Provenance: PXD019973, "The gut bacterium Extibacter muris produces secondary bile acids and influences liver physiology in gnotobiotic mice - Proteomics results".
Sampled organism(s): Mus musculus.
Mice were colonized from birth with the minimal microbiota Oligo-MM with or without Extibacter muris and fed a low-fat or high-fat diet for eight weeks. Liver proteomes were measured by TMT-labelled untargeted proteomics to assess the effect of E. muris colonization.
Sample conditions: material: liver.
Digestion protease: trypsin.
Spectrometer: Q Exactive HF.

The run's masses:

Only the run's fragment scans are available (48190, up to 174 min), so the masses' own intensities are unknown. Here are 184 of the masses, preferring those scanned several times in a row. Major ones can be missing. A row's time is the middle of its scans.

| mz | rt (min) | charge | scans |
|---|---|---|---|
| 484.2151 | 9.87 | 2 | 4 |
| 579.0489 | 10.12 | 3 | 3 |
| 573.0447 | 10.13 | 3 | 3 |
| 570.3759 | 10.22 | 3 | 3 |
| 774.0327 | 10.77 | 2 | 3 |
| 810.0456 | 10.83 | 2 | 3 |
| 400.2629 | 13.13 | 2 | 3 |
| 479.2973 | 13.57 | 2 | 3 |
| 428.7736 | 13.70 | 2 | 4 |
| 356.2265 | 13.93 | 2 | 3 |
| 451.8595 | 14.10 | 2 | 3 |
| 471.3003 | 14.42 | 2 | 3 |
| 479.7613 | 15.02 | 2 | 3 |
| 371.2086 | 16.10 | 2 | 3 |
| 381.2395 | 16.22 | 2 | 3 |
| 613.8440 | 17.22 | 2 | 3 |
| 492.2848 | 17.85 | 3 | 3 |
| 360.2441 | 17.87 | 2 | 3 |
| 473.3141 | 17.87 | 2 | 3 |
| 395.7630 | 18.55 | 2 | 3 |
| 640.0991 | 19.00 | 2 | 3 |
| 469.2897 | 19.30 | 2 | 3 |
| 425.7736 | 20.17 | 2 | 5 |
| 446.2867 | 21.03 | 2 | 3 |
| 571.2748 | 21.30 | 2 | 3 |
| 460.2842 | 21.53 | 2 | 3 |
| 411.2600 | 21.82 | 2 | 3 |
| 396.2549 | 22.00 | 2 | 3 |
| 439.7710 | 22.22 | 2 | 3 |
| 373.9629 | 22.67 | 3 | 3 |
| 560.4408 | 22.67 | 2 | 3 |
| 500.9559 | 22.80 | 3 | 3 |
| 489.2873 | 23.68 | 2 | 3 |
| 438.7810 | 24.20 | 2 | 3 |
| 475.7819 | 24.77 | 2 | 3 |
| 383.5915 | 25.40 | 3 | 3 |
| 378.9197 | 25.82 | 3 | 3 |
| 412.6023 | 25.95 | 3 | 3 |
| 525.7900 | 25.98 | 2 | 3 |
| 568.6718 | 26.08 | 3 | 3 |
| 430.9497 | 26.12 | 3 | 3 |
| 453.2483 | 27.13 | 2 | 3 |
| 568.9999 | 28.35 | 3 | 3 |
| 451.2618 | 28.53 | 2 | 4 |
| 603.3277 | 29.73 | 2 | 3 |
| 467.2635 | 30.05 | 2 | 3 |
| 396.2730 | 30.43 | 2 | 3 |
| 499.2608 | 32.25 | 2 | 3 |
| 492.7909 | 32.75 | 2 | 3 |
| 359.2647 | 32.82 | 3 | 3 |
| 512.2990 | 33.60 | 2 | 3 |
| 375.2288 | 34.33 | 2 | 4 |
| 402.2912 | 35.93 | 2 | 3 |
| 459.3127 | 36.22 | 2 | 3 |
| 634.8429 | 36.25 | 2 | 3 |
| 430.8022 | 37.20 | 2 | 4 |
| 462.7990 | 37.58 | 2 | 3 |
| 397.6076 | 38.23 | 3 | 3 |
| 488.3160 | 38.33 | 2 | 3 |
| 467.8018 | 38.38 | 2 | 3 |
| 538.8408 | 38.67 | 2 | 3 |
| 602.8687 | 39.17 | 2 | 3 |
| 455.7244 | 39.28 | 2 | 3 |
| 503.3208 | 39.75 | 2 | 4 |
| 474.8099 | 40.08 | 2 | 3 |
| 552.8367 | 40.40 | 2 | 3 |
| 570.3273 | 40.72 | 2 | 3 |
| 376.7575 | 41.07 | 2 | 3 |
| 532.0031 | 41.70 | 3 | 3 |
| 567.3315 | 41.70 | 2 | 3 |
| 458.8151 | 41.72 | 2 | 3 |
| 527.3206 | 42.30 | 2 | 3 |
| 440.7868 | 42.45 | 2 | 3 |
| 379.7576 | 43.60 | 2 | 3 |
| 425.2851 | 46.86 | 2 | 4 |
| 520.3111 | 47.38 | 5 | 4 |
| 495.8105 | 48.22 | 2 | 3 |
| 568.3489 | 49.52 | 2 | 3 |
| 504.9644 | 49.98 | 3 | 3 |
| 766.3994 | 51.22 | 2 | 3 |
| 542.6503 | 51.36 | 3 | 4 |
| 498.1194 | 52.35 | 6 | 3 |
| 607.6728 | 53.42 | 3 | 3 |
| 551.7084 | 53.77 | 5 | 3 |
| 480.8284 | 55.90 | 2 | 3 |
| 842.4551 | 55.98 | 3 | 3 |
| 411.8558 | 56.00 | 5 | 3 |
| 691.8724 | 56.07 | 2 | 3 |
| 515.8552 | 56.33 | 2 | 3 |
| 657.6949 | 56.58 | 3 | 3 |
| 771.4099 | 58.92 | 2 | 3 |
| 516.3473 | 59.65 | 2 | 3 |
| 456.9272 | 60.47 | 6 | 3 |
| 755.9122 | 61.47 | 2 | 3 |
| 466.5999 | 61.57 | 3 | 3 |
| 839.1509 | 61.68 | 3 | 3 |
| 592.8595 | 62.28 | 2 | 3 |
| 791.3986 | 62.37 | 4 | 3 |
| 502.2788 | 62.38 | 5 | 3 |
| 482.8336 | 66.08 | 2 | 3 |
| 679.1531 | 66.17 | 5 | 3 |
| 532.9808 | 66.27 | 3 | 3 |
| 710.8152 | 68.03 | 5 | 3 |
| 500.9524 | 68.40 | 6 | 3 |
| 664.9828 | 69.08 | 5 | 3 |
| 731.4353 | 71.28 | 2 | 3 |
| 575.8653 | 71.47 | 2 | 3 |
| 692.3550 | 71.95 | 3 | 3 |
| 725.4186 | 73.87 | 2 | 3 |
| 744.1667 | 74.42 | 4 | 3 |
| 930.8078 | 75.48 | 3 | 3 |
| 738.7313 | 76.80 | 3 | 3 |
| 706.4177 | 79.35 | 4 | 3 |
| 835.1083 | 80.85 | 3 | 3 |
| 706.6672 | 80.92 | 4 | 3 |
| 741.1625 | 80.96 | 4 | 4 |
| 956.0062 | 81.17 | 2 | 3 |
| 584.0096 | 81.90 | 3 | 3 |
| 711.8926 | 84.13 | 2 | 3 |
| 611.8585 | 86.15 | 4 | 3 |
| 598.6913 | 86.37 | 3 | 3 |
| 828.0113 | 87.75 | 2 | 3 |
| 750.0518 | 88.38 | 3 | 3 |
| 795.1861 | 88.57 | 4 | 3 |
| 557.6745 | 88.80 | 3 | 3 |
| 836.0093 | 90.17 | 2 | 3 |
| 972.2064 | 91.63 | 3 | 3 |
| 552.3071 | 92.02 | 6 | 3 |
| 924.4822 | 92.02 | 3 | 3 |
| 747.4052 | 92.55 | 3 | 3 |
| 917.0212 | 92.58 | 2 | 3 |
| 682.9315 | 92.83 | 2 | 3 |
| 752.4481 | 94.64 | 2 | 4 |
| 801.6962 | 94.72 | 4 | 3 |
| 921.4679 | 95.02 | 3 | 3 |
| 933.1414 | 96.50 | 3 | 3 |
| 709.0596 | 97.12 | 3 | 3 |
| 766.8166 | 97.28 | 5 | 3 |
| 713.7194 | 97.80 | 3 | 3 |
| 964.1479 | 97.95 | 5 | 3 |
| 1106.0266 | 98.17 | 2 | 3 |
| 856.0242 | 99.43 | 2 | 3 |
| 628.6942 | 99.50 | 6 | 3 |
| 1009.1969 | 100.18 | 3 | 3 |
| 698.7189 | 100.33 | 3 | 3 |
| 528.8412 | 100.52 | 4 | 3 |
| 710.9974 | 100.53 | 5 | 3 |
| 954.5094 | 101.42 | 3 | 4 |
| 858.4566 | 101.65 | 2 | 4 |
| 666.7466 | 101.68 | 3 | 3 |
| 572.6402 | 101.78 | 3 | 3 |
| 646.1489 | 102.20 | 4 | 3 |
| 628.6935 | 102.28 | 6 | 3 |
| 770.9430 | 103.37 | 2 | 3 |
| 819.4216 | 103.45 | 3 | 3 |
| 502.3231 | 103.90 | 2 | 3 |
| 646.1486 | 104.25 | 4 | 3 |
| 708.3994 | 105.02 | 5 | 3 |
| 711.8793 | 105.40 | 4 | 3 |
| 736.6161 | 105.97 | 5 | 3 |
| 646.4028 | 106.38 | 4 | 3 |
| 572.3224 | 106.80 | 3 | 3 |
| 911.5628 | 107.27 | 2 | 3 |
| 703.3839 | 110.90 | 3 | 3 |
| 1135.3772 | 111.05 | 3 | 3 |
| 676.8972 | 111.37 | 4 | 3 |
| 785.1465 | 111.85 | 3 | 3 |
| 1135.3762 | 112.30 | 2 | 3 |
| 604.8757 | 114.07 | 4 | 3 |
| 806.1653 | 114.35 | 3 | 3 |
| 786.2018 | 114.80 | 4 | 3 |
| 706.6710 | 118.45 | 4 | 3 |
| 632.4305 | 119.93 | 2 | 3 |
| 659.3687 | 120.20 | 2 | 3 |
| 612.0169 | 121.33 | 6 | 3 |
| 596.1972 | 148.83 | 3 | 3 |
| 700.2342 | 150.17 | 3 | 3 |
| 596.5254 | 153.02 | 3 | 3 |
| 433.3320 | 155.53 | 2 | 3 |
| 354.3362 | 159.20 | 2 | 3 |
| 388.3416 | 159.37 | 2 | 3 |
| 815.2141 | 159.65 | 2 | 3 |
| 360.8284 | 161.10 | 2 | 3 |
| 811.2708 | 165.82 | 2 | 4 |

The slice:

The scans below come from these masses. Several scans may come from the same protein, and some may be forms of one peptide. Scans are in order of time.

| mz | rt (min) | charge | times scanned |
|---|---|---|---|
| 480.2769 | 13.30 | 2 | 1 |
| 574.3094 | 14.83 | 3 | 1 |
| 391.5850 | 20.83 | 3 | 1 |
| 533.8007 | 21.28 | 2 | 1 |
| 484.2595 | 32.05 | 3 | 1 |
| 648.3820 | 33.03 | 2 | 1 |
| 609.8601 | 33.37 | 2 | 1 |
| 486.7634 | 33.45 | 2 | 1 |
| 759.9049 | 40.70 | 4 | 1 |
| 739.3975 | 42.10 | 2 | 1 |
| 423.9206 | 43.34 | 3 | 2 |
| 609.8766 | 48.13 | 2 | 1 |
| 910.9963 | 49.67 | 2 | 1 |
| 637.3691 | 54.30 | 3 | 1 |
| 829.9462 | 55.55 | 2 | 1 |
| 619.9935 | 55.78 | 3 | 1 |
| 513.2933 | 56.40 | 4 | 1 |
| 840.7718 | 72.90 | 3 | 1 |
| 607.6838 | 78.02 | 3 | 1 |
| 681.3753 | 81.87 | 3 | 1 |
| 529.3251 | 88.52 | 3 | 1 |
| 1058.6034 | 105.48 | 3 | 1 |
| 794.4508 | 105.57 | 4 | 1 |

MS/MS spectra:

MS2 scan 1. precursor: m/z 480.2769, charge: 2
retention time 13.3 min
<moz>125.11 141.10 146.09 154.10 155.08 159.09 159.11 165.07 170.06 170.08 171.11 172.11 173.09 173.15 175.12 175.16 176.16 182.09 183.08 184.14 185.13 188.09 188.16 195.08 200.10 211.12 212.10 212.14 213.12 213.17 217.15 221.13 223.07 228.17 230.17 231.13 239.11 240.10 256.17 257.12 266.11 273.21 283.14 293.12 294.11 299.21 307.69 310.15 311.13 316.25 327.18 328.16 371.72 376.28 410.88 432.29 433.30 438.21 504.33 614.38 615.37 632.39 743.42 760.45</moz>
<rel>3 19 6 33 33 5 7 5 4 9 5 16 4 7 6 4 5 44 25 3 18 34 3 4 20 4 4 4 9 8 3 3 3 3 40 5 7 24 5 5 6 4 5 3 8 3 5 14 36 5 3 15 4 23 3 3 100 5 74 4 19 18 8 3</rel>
Labelled peaks: [(172.11, "a2"), (182.09, "b2-H2O"), (183.08, "b2-NH3"), (200.10, "b2"), (230.17, "cleaved tag"), (257.12, "int QQ"), (310.15, "b3-H2O"), (311.13, "b3-NH3"), (328.16, "b3"), (376.28, "y1"), (433.30, "y2"), (438.21, "b4-H2O"), (504.33, "y3"), (614.38, "y4-H2O"), (615.37, "y4-NH3"), (632.39, "y4"), (743.42, "y5-NH3"), (760.45, "y5")]
Possible identities: {"QAQQAGK(tmt)": 0.99}
Protein: Enhancer of rudimentary homolog (Erh, P84089)

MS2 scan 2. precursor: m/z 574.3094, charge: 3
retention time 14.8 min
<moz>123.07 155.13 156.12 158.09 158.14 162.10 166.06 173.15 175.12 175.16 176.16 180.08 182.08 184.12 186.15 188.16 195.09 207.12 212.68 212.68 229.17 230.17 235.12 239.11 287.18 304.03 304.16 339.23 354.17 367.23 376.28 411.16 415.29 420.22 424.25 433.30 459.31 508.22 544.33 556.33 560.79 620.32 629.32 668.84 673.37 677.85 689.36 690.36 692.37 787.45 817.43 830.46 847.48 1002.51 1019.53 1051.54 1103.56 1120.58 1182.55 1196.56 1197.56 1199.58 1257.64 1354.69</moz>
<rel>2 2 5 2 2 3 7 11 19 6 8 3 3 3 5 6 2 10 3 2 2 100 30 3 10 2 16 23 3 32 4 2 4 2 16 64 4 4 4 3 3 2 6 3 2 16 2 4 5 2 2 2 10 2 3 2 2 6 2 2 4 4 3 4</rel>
Labelled peaks: [(158.09, "y1-NH3"), (175.12, "y1"), (184.12, "b1²⁺"), (230.17, "cleaved tag"), (304.16, "y2"), (339.23, "a1"), (367.23, "b1"), (411.16, "int HTGD"), (424.25, "y5²⁺"), (508.22, "int PHTGD"), (544.33, "int GK(tmt)E"), (560.79, "y8²⁺"), (620.32, "y9-H2O²⁺"), (629.32, "y9²⁺"), (668.84, "y10-H2O²⁺"), (673.37, "int GK(tmt)EE"), (677.85, "y10²⁺"), (830.46, "y5-NH3"), (847.48, "y5"), (1002.51, "y7-NH3"), (1019.53, "y7"), (1103.56, "y8-NH3"), (1120.58, "y8"), (1257.64, "y9"), (1354.69, "y10")]
Possible identities: {"(tmt)-HPHTGDGK(tmt)EER": 0.99}
Protein: Death-associated protein 1 (Dap, Q91XC8)

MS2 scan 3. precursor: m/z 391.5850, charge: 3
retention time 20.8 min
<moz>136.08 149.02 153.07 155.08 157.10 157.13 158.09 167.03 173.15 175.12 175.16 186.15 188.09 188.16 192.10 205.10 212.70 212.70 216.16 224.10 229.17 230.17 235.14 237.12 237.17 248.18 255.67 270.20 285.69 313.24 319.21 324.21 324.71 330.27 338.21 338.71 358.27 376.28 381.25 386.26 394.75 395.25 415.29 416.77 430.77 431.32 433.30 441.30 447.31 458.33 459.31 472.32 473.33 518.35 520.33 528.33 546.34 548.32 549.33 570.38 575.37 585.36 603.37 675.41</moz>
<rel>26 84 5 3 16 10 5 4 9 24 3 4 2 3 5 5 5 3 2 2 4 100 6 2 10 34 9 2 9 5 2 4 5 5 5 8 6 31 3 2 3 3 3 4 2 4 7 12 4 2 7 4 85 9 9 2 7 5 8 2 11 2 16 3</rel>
Labelled peaks: [(230.17, "cleaved tag"), (237.17, "y2²⁺"), (285.69, "y3²⁺"), (330.27, "a1"), (358.27, "y1-H2O"), (376.28, "y1"), (431.32, "a2"), (441.30, "b2-H2O"), (459.31, "b2"), (473.33, "y2"), (518.35, "a3"), (528.33, "b3-H2O"), (546.34, "b3"), (570.38, "y3"), (575.37, "a4"), (585.36, "b4-H2O"), (603.37, "b4")]
Possible identities: {"K(tmt)TSGPPK(tmt)": 0.50}
Protein: Cysteine-rich protein 2 (Crip2, Q9DCT8), if the peptide is right

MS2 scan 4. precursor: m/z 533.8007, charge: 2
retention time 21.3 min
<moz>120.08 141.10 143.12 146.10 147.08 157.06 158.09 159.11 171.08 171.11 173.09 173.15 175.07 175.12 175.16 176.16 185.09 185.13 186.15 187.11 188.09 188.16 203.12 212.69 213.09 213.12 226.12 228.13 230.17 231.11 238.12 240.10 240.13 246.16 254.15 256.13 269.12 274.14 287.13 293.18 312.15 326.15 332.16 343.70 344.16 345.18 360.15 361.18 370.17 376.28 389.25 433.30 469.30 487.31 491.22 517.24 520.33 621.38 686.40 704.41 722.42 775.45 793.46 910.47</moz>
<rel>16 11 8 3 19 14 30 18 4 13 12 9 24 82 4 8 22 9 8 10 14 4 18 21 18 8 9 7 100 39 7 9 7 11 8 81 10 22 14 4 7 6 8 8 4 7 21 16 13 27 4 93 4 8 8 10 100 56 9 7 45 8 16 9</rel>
Labelled peaks: [(143.12, "int VA-CO"), (147.08, "a2"), (157.06, "b2-H2O"), (159.11, "int SV-CO"), (171.11, "int VA"), (173.09, "int AT"), (175.07, "b2"), (187.11, "int SV"), (230.17, "cleaved tag"), (256.13, "b3-H2O"), (274.14, "b3"), (345.18, "b4"), (376.28, "y1"), (433.30, "y2"), (520.33, "y3"), (621.38, "y4"), (704.41, "y5-H2O"), (722.42, "y5"), (775.45, "y6-H2O"), (793.46, "y6")]
Possible identities: {"SSVATTSGK(tmt)": 0.99}
Protein: Ubiquitin-associated protein 2-like (Ubap2l, Q80X50)

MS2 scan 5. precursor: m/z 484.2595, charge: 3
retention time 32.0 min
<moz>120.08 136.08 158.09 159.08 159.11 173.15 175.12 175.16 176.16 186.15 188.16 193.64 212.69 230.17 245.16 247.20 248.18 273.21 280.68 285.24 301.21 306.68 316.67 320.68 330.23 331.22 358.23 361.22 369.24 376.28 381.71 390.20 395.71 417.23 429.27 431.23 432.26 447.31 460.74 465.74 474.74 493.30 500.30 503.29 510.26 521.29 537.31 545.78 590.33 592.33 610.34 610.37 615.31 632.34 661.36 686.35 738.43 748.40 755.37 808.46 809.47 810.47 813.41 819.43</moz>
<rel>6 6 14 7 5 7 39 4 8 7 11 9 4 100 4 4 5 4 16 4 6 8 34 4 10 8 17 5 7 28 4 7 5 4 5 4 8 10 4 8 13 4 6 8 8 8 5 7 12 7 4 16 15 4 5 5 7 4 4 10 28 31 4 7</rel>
Labelled peaks: [(158.09, "y1-NH3"), (175.12, "y1"), (193.64, "b1²⁺"), (230.17, "cleaved tag"), (316.67, "b3²⁺"), (361.22, "y3"), (395.71, "b5²⁺"), (431.23, "b6²⁺"), (432.26, "y4"), (465.74, "b7-H2O²⁺"), (474.74, "b7²⁺"), (503.29, "y5"), (510.26, "b8²⁺"), (545.78, "b9²⁺"), (590.33, "y6"), (615.31, "b3-NH3"), (632.34, "b3"), (661.36, "y7"), (686.35, "b4-NH3"), (748.40, "y8"), (819.43, "y9")]
Possible identities: {"(tmt)-RMDASASAASVR": 0.99}
Protein: Aflatoxin B1 aldehyde reductase member 2 (Akr7a2, Q8CG76)

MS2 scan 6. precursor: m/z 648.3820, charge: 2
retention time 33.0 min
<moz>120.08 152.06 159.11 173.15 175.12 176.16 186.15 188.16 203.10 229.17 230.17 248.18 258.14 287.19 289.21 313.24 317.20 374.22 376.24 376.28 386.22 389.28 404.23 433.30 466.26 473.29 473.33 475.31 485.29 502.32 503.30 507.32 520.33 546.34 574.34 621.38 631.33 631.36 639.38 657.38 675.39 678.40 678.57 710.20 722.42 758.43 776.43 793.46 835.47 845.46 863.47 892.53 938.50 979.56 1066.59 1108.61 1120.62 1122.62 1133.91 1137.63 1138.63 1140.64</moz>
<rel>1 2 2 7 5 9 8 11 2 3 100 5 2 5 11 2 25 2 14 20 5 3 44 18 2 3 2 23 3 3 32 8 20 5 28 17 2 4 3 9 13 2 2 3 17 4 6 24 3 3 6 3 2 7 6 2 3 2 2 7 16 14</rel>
Relative to scan 4, the neutral mass is about 229.16 Da heavier. The peaks in common include scan 4's y1, y2, y3, y4, y5 and y6. Moved by the same mass: scan 4's b2 to 404.23, b3 to 503.30, b4 to 574.34.
Labelled peaks: [(203.10, "int TT"), (230.17, "cleaved tag"), (258.14, "int SVA"), (289.21, "a1"), (317.20, "b1"), (376.24, "a2"), (376.28, "y1"), (386.22, "b2-H2O"), (404.23, "b2"), (433.30, "y2"), (475.31, "a3"), (485.29, "b3-H2O"), (502.32, "y3-H2O"), (503.30, "b3"), (520.33, "y3"), (546.34, "a4"), (574.34, "b4"), (621.38, "y4"), (639.38, "precursor-H2O²⁺"), (657.38, "b5-H2O"), (675.39, "b5"), (722.42, "y5"), (758.43, "b6-H2O"), (776.43, "b6"), (793.46, "y6"), (835.47, "a7"), (845.46, "b7-H2O"), (863.47, "b7"), (892.53, "y7"), (979.56, "y8")]
Possible identities: {"(tmt)-SSVATTSGK(tmt)": 0.99}
Protein: Ubiquitin-associated protein 2-like (Ubap2l, Q80X50)

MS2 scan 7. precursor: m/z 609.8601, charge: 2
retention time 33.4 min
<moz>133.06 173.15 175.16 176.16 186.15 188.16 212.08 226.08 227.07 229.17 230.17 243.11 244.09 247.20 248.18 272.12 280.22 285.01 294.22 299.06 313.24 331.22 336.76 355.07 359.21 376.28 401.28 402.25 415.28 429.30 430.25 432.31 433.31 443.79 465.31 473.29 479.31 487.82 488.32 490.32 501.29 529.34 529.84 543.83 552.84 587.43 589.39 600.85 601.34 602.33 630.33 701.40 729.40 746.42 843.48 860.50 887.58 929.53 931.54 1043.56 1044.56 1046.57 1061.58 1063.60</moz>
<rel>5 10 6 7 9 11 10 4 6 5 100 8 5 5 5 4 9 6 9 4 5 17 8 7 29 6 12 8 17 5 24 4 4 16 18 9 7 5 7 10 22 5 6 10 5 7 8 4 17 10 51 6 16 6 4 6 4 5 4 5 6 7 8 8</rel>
Labelled peaks: [(133.06, "y1"), (230.17, "cleaved tag"), (272.12, "int AAE"), (331.22, "a1"), (359.21, "b1"), (402.25, "a2"), (430.25, "b2"), (473.29, "a3"), (490.32, "y2"), (501.29, "b3"), (543.83, "b6²⁺"), (589.39, "y3"), (600.85, "precursor-H2O²⁺"), (601.34, "precursor-NH3²⁺"), (602.33, "a4"), (630.33, "b4"), (701.40, "y4-NH3"), (729.40, "b5"), (843.48, "y6-NH3"), (860.50, "y6")]
Possible identities: {"(tmt)-EAAEVK(tmt)N": 0.99}
Protein: Mitochondrial proton/calcium exchanger protein (Letm1, Q9Z2I0)

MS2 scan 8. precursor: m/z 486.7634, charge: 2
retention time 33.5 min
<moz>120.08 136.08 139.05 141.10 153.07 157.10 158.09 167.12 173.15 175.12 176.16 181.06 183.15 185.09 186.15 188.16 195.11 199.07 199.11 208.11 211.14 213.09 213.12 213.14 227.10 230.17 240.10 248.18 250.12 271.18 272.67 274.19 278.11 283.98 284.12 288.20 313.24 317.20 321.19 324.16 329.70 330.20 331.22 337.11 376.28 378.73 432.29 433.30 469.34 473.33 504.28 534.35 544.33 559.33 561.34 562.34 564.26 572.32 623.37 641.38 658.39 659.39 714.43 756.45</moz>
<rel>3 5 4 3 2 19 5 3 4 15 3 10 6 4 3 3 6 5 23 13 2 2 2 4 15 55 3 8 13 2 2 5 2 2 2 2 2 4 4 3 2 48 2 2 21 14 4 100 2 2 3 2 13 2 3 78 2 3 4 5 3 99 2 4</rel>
Labelled peaks: [(157.10, "int SP-CO"), (167.12, "int PP-CO"), (185.09, "int SP"), (195.11, "int PP"), (199.07, "b2-H2O"), (199.11, "int PE-CO"), (227.10, "int PE"), (230.17, "cleaved tag"), (284.12, "int PEG"), (321.19, "y4-H2O²⁺"), (324.16, "int PPE"), (330.20, "y4²⁺"), (376.28, "y1"), (378.73, "y5²⁺"), (433.30, "y2"), (544.33, "y3-H2O"), (562.34, "y3"), (641.38, "y4-H2O"), (659.39, "y4"), (756.45, "y5")]
Possible identities: {"(ac)-SSPPEGK(tmt)": 0.98}
Protein: Death-associated protein 1 (Dap, Q91XC8)

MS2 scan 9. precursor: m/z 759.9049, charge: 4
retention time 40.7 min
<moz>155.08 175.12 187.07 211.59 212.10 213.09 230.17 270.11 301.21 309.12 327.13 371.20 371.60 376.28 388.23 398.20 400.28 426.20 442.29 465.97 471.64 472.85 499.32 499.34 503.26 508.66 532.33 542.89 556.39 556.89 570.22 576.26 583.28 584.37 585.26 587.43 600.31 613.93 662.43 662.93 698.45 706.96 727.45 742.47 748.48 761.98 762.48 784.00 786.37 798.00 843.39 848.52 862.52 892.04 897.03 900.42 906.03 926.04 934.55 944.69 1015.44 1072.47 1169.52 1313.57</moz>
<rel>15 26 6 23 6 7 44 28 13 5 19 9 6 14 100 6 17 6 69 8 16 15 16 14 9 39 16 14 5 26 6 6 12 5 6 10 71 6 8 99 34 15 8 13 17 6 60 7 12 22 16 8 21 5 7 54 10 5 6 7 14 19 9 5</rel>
Labelled peaks: [(155.08, "int GP"), (175.12, "y1"), (187.07, "int DA"), (212.10, "int GPG"), (213.09, "int PD"), (230.17, "cleaved tag"), (270.11, "int PGD"), (327.13, "int GPGD"), (371.20, "y4-NH3"), (371.60, "b4³⁺"), (388.23, "y4"), (426.20, "int PDGGV"), (442.29, "b6³⁺"), (465.97, "b7³⁺"), (472.85, "b2²⁺"), (503.26, "y5"), (508.66, "b8³⁺"), (532.33, "b9³⁺"), (556.89, "b4²⁺"), (576.26, "y13-H2O²⁺"), (583.28, "y6-NH3"), (585.26, "y13²⁺"), (587.43, "b1"), (600.31, "y6"), (662.93, "b6²⁺"), (698.45, "b7²⁺"), (762.48, "b8²⁺"), (786.37, "y8"), (798.00, "b9²⁺"), (843.39, "y9"), (862.52, "b10²⁺"), (897.03, "b11-H2O²⁺"), (900.42, "y10"), (906.03, "b11²⁺"), (926.04, "b12-NH3²⁺"), (934.55, "b12²⁺"), (944.69, "b2"), (1015.44, "y11"), (1072.47, "y12"), (1169.52, "y13"), (1313.57, "y15")]
Possible identities: {"(tmt)-K(tmt)K(tmt)PAPDAQAESGPGDGGGEPDGGVR": 0.99}
Protein: La-related protein 1 (Larp1, Q6ZQ58)

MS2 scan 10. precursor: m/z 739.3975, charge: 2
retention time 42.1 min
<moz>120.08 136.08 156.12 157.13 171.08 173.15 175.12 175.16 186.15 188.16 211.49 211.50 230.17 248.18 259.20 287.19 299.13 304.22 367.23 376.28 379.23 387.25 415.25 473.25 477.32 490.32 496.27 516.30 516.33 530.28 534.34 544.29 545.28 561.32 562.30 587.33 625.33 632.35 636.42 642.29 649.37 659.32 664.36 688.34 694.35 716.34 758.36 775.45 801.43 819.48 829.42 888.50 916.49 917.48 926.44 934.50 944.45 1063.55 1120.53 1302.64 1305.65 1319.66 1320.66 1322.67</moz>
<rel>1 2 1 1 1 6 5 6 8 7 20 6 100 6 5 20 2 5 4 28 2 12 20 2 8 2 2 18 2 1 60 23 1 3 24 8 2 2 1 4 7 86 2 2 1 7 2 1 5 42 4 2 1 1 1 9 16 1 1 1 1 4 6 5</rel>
Labelled peaks: [(230.17, "cleaved tag"), (259.20, "a1"), (287.19, "b1"), (376.28, "y1"), (387.25, "a2"), (415.25, "b2"), (477.32, "y2"), (516.30, "a3"), (516.33, "y3-H2O"), (534.34, "y3"), (544.29, "b3"), (632.35, "y4-NH3"), (642.29, "b4-NH3"), (649.37, "y4"), (659.32, "b4"), (688.34, "a5"), (716.34, "b5"), (801.43, "a6"), (819.48, "y6"), (829.42, "b6"), (916.49, "y7-H2O"), (917.48, "y7-NH3"), (926.44, "b7-H2O"), (934.50, "y7"), (944.45, "b7"), (1063.55, "y8")]
Possible identities: {"(tmt)-GQEN(deam)GLDGTK(tmt)": 0.99}
Protein: Ubiquitin-associated protein 2-like (Ubap2l, Q80X50)

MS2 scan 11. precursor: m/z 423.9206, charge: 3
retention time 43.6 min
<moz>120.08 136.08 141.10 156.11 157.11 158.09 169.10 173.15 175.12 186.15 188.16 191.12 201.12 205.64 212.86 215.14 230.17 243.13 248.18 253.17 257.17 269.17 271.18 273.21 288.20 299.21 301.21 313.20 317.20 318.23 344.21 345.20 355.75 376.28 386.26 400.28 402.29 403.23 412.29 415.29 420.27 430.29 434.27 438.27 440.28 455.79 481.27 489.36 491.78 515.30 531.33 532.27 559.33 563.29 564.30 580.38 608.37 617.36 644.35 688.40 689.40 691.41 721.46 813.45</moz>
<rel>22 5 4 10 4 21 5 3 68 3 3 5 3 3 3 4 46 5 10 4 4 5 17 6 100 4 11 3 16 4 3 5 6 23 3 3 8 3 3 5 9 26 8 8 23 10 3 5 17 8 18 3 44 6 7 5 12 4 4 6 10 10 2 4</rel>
Labelled peaks: [(141.10, "int PA-CO"), (157.11, "y1-H2O"), (158.09, "y1-NH3"), (169.10, "int PA"), (175.12, "y1"), (215.14, "int LE-CO"), (230.17, "cleaved tag"), (243.13, "int LE"), (269.17, "b3-NH3²⁺"), (271.18, "y2-NH3"), (273.21, "a1"), (288.20, "y2"), (301.21, "b1"), (313.20, "b4²⁺"), (403.23, "y3"), (434.27, "b6²⁺"), (440.28, "b2-NH3"), (491.78, "b7²⁺"), (532.27, "y4"), (608.37, "b4-NH3"), (721.46, "b5-NH3"), (813.45, "y7")]
Possible identities: {"(tmt)-ARPALEDLR": 0.99}
Protein: Apolipoprotein A-I (Apoa1, Q00623)

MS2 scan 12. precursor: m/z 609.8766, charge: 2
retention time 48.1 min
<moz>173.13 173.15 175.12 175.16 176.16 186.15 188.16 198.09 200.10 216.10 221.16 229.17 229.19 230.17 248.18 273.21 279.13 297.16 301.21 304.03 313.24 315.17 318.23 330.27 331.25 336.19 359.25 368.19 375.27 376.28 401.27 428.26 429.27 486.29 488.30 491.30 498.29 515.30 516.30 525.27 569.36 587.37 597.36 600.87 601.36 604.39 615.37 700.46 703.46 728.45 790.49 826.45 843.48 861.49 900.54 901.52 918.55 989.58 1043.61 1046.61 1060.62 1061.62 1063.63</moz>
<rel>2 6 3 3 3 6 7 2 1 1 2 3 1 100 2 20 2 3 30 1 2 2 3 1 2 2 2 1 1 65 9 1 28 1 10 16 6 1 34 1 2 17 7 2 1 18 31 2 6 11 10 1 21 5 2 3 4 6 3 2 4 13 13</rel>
Labelled peaks: [(198.09, "int QS-H2O"), (216.10, "int QS"), (230.17, "cleaved tag"), (273.21, "a1"), (297.16, "int QSV-H2O"), (301.21, "b1"), (315.17, "int QSV"), (359.25, "y1-NH3"), (376.28, "y1"), (401.27, "a2"), (429.27, "b2"), (488.30, "a3"), (491.30, "y2"), (498.29, "b3-H2O"), (516.30, "b3"), (587.37, "a4"), (597.36, "b4-H2O"), (600.87, "precursor-H2O²⁺"), (601.36, "precursor-NH3²⁺"), (604.39, "y3"), (615.37, "b4"), (700.46, "a5"), (703.46, "y4"), (728.45, "b5"), (790.49, "y5"), (826.45, "b6-NH3"), (843.48, "b6"), (900.54, "y6-H2O"), (901.52, "y6-NH3"), (918.55, "y6")]
Possible identities: {"(tmt)-AQSVIDK(tmt)": 0.99}
Protein: a variant or close relative of Apolipoprotein A-I (Apoa1, Q00623)

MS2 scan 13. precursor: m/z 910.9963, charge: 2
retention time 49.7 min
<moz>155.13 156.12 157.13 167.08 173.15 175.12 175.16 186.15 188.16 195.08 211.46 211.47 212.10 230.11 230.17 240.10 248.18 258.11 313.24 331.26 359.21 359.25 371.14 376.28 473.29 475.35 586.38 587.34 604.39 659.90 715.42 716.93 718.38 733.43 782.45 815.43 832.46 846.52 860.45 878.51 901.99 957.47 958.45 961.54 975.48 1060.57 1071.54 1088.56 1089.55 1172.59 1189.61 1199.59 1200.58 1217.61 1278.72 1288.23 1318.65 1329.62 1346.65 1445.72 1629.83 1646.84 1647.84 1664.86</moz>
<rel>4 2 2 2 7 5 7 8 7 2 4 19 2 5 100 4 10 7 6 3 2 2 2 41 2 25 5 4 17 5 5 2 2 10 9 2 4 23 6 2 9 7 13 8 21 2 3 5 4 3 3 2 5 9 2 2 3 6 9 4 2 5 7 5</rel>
Labelled peaks: [(230.11, "a2"), (230.17, "cleaved tag"), (240.10, "b2-H2O"), (258.11, "b2"), (359.25, "y1-NH3"), (371.14, "b3-H2O"), (376.28, "y1"), (473.29, "int K(tmt)D"), (475.35, "y2"), (586.38, "y3-H2O"), (587.34, "int NK(tmt)D"), (604.39, "y3"), (659.90, "y7²⁺"), (715.42, "y4-H2O"), (716.93, "y8²⁺"), (718.38, "int MNK(tmt)D"), (733.43, "y4"), (782.45, "y9²⁺"), (832.46, "a5"), (846.52, "y5"), (860.45, "b5"), (901.99, "precursor-H2O²⁺"), (957.47, "b6-H2O"), (958.45, "b6-NH3"), (961.54, "y6"), (975.48, "b6"), (1060.57, "a7"), (1071.54, "b7-NH3"), (1088.56, "b7"), (1189.61, "a8"), (1199.59, "b8-H2O"), (1200.58, "b8-NH3"), (1217.61, "b8"), (1318.65, "a9"), (1329.62, "b9-NH3"), (1346.65, "b9"), (1445.72, "b10")]
Possible identities: {"QEMNK(tmt)DLEEVK(tmt)": 0.99}
Protein: Apolipoprotein A-I (Apoa1, Q00623)

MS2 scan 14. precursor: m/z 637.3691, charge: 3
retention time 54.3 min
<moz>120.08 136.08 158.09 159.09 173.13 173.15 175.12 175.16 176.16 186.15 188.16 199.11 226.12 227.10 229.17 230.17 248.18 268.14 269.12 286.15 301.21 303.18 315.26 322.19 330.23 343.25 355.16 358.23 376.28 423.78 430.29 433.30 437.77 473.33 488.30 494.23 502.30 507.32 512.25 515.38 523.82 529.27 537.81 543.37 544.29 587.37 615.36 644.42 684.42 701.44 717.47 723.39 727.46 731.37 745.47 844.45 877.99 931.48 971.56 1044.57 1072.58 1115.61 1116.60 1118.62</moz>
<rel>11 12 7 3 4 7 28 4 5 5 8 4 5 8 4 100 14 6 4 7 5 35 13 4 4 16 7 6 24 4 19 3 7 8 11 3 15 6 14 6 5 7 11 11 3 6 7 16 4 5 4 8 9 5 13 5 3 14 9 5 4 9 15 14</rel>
Labelled peaks: [(230.17, "cleaved tag"), (301.21, "b1"), (376.28, "y1"), (437.77, "b4²⁺"), (502.30, "b5²⁺"), (507.32, "y2"), (537.81, "b6²⁺"), (723.39, "y4")]
Possible identities: {"(tmt)-AK(tmt)SEEALSEMK(tmt)": 0.90}
Protein: Ankycorbin (Rai14, Q9EP71)

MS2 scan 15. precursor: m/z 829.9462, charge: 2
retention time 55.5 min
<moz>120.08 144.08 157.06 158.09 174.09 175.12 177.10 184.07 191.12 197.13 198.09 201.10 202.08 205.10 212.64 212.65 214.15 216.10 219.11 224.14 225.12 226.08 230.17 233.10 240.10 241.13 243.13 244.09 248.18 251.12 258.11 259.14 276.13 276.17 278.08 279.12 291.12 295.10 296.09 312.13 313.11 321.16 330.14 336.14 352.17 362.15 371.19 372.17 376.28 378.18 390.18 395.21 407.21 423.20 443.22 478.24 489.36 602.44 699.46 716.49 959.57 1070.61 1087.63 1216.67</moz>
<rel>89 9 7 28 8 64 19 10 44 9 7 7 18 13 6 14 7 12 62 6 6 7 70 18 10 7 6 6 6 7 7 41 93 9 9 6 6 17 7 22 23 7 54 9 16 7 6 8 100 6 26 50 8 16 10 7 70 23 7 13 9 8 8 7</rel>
Labelled peaks: [(174.09, "a2"), (184.07, "b2-H2O"), (202.08, "b2"), (230.17, "cleaved tag"), (312.13, "b3-H2O"), (313.11, "b3-NH3"), (330.14, "b3"), (371.19, "int QLE"), (376.28, "y1"), (443.22, "b4"), (489.36, "y2"), (602.44, "y3"), (699.46, "y4-NH3"), (716.49, "y4"), (959.57, "y6"), (1070.61, "y7-NH3"), (1087.63, "y7"), (1216.67, "y8")]
Possible identities: {"NSQLEQENNLLK(tmt)": 0.99}
Protein: TSC22 domain family protein 1 (Tsc22d1, P62500)

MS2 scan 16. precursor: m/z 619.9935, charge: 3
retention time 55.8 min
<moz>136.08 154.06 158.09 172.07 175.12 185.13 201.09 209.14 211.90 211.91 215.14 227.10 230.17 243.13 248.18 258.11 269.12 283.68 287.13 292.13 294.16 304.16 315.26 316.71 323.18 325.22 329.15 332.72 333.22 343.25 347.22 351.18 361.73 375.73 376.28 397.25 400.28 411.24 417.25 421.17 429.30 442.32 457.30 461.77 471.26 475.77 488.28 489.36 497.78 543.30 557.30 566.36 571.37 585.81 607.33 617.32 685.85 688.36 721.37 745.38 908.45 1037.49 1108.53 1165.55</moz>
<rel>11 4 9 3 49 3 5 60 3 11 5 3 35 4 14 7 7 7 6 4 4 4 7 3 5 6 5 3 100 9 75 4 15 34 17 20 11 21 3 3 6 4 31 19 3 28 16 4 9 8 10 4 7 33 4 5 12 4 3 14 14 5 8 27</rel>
Labelled peaks: [(136.08, "imm Y"), (158.09, "y1-NH3"), (175.12, "y1"), (185.13, "int AL"), (201.09, "int AE"), (215.14, "int LE-CO"), (230.17, "cleaved tag"), (243.13, "int LE"), (258.11, "int GAE"), (287.13, "y2-NH3"), (292.13, "int YGA"), (304.16, "y2"), (315.26, "a1"), (329.15, "int GAEA"), (343.25, "b1"), (400.28, "b2"), (417.25, "y3"), (421.17, "int AEYG"), (429.30, "a3"), (457.30, "b3"), (471.26, "y4-NH3"), (488.28, "y4"), (557.30, "b8²⁺"), (585.81, "b9²⁺"), (617.32, "y5"), (685.85, "b11²⁺"), (688.36, "y6"), (721.37, "b12²⁺"), (745.38, "y7"), (908.45, "y8"), (1037.49, "y9"), (1108.53, "y10")]
Possible identities: {"(tmt)-IGGHRAEYGAEALER": 0.75}

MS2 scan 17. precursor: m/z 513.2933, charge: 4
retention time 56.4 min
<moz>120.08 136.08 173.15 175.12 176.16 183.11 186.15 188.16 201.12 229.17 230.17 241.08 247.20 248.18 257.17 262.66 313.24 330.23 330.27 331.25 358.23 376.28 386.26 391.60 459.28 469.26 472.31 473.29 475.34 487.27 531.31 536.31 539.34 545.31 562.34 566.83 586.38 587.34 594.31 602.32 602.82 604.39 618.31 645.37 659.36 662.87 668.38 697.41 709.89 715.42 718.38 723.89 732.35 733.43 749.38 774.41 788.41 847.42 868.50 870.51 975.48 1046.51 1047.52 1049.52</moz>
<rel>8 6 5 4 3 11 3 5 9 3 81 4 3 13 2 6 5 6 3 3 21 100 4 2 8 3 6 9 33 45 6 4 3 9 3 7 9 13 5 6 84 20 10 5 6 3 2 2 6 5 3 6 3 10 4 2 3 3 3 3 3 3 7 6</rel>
Compared with scan 13, this peptide measures about 229.17 Da heavier. Recurring here: that scan's y1, y2, y3 and y4. Shifted by that mass: that scan's b2 to 487.27.
Labelled peaks: [(230.17, "cleaved tag"), (330.23, "a1"), (358.23, "b1"), (376.28, "y1"), (459.28, "a2"), (469.26, "b2-H2O"), (472.31, "int NK(tmt)"), (473.29, "int K(tmt)D"), (475.34, "y2"), (487.27, "b2"), (536.31, "b5-H2O²⁺"), (545.31, "b5²⁺"), (586.38, "y3-H2O"), (587.34, "int NK(tmt)D"), (594.31, "b6-NH3²⁺"), (602.82, "b6²⁺"), (604.39, "y3"), (618.31, "b3"), (659.36, "b7²⁺"), (715.42, "y4-H2O"), (718.38, "int MNK(tmt)D"), (723.89, "b8²⁺"), (732.35, "b4"), (733.43, "y4"), (788.41, "b9²⁺")]
Possible identities: {"(tmt)-QEMNK(tmt)DLEEVK(tmt)": 0.99}
Protein: Apolipoprotein A-I (Apoa1, Q00623)

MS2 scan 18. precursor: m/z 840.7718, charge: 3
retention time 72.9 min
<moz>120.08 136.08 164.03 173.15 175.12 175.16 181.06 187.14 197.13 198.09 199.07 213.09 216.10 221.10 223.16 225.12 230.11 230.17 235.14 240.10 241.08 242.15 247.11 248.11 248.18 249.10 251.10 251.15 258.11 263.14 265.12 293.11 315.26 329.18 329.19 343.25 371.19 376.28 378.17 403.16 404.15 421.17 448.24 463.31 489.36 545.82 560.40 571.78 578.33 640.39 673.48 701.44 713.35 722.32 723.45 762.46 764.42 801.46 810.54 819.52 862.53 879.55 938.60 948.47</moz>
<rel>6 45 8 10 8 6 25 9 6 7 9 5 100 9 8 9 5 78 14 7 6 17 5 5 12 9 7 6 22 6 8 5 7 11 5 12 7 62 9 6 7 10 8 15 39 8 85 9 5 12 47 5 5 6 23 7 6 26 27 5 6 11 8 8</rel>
Labelled peaks: [(223.16, "y2-H2O²⁺"), (230.17, "cleaved tag"), (376.28, "y1"), (448.24, "b2"), (463.31, "y2"), (571.78, "b9²⁺"), (578.33, "y3"), (713.35, "b12-H2O²⁺"), (764.42, "y4"), (948.47, "b7")]
Possible identities: {"(tmt)-SMPTSQSHGSLTAELWDSK(tmt)": 0.90}
Protein: Protein PRRC2C (Prrc2c, Q3TLH4)

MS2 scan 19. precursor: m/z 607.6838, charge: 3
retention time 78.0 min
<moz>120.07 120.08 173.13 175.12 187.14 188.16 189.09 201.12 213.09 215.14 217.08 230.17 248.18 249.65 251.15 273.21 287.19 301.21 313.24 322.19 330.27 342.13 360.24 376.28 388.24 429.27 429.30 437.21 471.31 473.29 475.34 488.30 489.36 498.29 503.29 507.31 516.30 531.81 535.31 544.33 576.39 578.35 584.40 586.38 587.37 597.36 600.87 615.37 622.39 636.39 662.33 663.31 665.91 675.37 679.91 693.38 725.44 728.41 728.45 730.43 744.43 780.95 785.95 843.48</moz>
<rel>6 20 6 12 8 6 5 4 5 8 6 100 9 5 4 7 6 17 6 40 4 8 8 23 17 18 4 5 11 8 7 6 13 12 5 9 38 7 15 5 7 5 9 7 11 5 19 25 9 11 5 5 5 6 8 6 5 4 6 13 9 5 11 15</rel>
Compared with scan 12, the neutral mass is about 602.29 Da heavier. Shared peaks include that scan's b1, b2, b3, b4, b5 and b6.
Labelled peaks: [(120.07, "y1"), (215.14, "y2-H2O"), (230.17, "cleaved tag"), (273.21, "a1"), (301.21, "b1"), (429.27, "b2"), (488.30, "a3"), (498.29, "b3-H2O"), (516.30, "b3"), (544.33, "int DK(tmt)A"), (586.38, "int IDK(tmt)"), (587.37, "a4"), (597.36, "b4-H2O"), (600.87, "b7²⁺"), (615.37, "b4"), (636.39, "b8²⁺"), (679.91, "b9²⁺"), (728.45, "b5"), (744.43, "b10²⁺"), (785.95, "b11-H2O²⁺"), (843.48, "b6")]
Possible identities: {"(tmt)-AQSVIDK(tmt)ASETLT": 0.99}
Protein: a variant or close relative of Apolipoprotein A-I (Apoa1, Q00623)

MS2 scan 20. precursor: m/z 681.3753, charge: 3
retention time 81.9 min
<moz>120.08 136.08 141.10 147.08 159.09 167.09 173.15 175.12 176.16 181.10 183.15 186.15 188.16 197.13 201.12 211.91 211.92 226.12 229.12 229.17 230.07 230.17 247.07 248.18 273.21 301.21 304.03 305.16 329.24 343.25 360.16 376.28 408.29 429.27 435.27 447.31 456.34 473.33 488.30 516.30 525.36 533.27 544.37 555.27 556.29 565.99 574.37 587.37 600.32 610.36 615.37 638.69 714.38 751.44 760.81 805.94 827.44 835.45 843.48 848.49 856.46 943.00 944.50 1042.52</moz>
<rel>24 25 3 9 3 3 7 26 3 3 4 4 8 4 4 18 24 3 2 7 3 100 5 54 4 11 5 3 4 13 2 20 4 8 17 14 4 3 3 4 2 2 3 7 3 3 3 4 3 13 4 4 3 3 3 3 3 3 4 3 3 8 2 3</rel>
Labelled peaks: [(147.08, "y1"), (230.17, "cleaved tag"), (273.21, "a1"), (301.21, "b1"), (429.27, "b2"), (488.30, "a3"), (516.30, "b3"), (587.37, "a4"), (600.32, "y9²⁺"), (615.37, "b4"), (714.38, "y11²⁺"), (805.94, "b11²⁺"), (843.48, "b6")]
Possible identities: {"(tmt)-AQSVIDK(tmt)ASETLTAQ + a sodium ion in place of a proton (+21.982 Da) (site open)": 0.40}
Protein: a variant or close relative of Apolipoprotein A-I (Apoa1, Q00623), if the peptide is right

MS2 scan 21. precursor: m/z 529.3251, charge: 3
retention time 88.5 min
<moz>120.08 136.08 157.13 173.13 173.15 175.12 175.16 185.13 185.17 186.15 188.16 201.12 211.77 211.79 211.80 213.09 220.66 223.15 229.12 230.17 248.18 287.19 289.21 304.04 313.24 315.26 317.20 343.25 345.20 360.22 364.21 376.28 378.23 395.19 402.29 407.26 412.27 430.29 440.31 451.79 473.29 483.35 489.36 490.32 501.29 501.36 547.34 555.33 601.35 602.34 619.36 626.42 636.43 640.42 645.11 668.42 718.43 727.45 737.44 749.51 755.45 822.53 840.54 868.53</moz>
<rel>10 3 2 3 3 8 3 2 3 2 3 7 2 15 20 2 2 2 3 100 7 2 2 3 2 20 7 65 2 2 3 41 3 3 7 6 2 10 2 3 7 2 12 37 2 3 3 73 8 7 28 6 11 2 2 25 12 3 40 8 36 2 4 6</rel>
Labelled peaks: [(173.13, "int LS-CO"), (201.12, "int LS"), (213.09, "int PD"), (229.12, "int DL"), (230.17, "cleaved tag"), (315.26, "a1"), (343.25, "b1"), (376.28, "y1"), (440.31, "b2"), (473.29, "y2-NH3"), (490.32, "y2"), (555.33, "b3"), (601.35, "y3-H2O"), (602.34, "y3-NH3"), (619.36, "y3"), (640.42, "a4"), (668.42, "b4"), (718.43, "y4"), (727.45, "a5"), (737.44, "b5-H2O"), (755.45, "b5"), (840.54, "a6"), (868.53, "b6")]
Possible identities: {"(tmt)-LPDLSLVENK(tmt)": 0.99}
Protein: Protein PRRC2C (Prrc2c, Q3TLH4)

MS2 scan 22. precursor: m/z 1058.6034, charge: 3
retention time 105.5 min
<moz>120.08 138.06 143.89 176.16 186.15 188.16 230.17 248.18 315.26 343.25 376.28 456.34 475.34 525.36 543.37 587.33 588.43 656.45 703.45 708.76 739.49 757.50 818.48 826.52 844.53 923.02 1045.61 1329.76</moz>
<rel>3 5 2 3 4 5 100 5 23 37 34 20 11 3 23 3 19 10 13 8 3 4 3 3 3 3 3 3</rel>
Labelled peaks: [(230.17, "cleaved tag"), (315.26, "a1"), (343.25, "b1"), (376.28, "y1"), (456.34, "b2"), (475.34, "y2"), (525.36, "b3-H2O"), (543.37, "b3"), (587.33, "int DNK(tmt)"), (588.43, "y3"), (656.45, "b4"), (703.45, "y4"), (739.49, "b5-H2O"), (757.50, "b5"), (818.48, "y5"), (826.52, "b6-H2O"), (844.53, "b6"), (923.02, "b13²⁺"), (1045.61, "y7"), (1329.76, "y10")]
Possible identities: {"(tmt)-LISLTSALDDNK(tmt)DGNINIDDLVK(tmt)": 0.99}
Protein: Mitochondrial proton/calcium exchanger protein (Letm1, Q9Z2I0)

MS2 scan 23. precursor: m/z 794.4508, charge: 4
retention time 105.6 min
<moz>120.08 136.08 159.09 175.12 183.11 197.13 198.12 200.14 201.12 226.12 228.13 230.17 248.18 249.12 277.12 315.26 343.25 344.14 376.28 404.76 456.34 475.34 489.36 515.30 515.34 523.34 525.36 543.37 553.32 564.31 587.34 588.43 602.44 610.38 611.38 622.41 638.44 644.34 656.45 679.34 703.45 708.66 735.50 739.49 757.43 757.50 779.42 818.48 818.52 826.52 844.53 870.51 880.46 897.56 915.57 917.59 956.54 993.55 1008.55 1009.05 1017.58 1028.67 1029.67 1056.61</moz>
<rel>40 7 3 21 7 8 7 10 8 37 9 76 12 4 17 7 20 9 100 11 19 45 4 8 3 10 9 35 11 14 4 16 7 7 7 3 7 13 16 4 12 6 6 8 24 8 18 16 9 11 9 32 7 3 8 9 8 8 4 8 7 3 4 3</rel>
Labelled peaks: [(183.11, "int IS-H2O"), (200.14, "int NI-CO"), (201.12, "int IS"), (228.13, "int NI"), (230.17, "cleaved tag"), (315.26, "a1"), (343.25, "b1"), (344.14, "int LDD"), (376.28, "y1"), (456.34, "b2"), (475.34, "y2"), (525.36, "b3-H2O"), (543.37, "b3"), (587.34, "int DNK(tmt)"), (588.43, "y3"), (638.44, "b4-H2O"), (656.45, "b4"), (703.45, "y4"), (739.49, "b5-H2O"), (757.50, "b5"), (818.48, "y5"), (826.52, "b6-H2O"), (844.53, "b6"), (897.56, "b7-H2O"), (915.57, "b7"), (1008.55, "b15²⁺"), (1009.05, "b15²⁺ M+1")]
Possible identities: {"(tmt)-LISLTSALDDNK(tmt)DGNINIDDLVK(tmt) picked at isotope +1": 0.55, "(tmt)-LISLTSALDDNK(tmt)DGNIN(deam)IDDLVK(tmt)": 0.15, "(tmt)-LISLTSALDDNK(tmt)DGN(deam)INIDDLVK(tmt)": 0.10, "(tmt)-LISLTSALDDN(deam)K(tmt)DGNINIDDLVK(tmt)": 0.10}
Protein: Mitochondrial proton/calcium exchanger protein (Letm1, Q9Z2I0)

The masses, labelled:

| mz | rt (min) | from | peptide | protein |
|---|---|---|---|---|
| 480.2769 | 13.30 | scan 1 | QAQQAGK(tmt) | Erh |
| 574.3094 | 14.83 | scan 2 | (tmt)-HPHTGDGK(tmt)EER | Dap |
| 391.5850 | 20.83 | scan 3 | K(tmt)TSGPPK(tmt) (only a guess) | Crip2, if the peptide is right |
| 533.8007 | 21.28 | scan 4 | SSVATTSGK(tmt) | Ubap2l |
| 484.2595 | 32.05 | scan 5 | (tmt)-RMDASASAASVR | Akr7a2 |
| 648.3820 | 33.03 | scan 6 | (tmt)-SSVATTSGK(tmt) | Ubap2l |
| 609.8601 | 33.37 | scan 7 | (tmt)-EAAEVK(tmt)N | Letm1 |
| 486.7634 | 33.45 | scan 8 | (ac)-SSPPEGK(tmt) | Dap |
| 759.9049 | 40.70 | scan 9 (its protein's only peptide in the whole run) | (tmt)-K(tmt)K(tmt)PAPDAQAESGPGDGGGEPDGGVR | Larp1 (rests on one peptide) |
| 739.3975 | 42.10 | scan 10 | (tmt)-GQEN(deam)GLDGTK(tmt) | Ubap2l |
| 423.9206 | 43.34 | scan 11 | (tmt)-ARPALEDLR | Apoa1 |
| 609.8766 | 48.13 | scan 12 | (tmt)-AQSVIDK(tmt) | a variant or close relative of Apoa1 |
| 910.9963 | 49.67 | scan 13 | QEMNK(tmt)DLEEVK(tmt) | Apoa1 |
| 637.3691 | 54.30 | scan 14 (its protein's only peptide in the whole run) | (tmt)-AK(tmt)SEEALSEMK(tmt) | Rai14 (rests on one peptide) |
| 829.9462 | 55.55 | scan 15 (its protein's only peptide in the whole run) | NSQLEQENNLLK(tmt) | Tsc22d1 (rests on one peptide) |
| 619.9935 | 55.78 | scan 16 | (tmt)-IGGHRAEYGAEALER (uncertain) | - |
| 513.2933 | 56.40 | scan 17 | (tmt)-QEMNK(tmt)DLEEVK(tmt) | Apoa1 |
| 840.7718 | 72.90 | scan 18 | (tmt)-SMPTSQSHGSLTAELWDSK(tmt) | Prrc2c |
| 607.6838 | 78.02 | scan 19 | (tmt)-AQSVIDK(tmt)ASETLT | a variant or close relative of Apoa1 |
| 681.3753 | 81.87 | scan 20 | (tmt)-AQSVIDK(tmt)ASETLTAQ, carrying a sodium ion in place of a proton (+21.982 Da) at an undetermined site (only a guess) | a variant or close relative of Apoa1, if the peptide is right |
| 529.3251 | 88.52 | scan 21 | (tmt)-LPDLSLVENK(tmt) | Prrc2c |
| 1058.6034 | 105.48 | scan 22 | (tmt)-LISLTSALDDNK(tmt)DGNINIDDLVK(tmt) | Letm1 |
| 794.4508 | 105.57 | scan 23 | (tmt)-LISLTSALDDNK(tmt)DGNINIDDLVK(tmt) picked at isotope +1 (modification uncertain) | Letm1 |

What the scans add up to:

- Scans 2 and 8: 2 peptides of Death-associated protein 1 (Dap, Q91XC8). These scans cover residues 2-8 and 30-40 of its 102 residues.
- Scans 4, 6 and 10: 2 peptides of Ubiquitin-associated protein 2-like (Ubap2l, Q80X50). These scans cover residues 152-161 and 798-806 of its 1107 residues.
- Scans 7, 22 and 23: 2 peptides of Mitochondrial proton/calcium exchanger protein (Letm1, Q9Z2I0). These scans cover residues 667-689 and 732-738 of its 738 residues.
- Scans 11, 12, 13, 17 and 19: 4 peptides of Apolipoprotein A-I (Apoa1, Q00623) or of its close relatives. Scan 20 may belong here too.
- Scans 18 and 21: 2 peptides of Protein PRRC2C (Prrc2c, Q3TLH4). These scans cover residues 1929-1947 and 2053-2062 of its 2846 residues.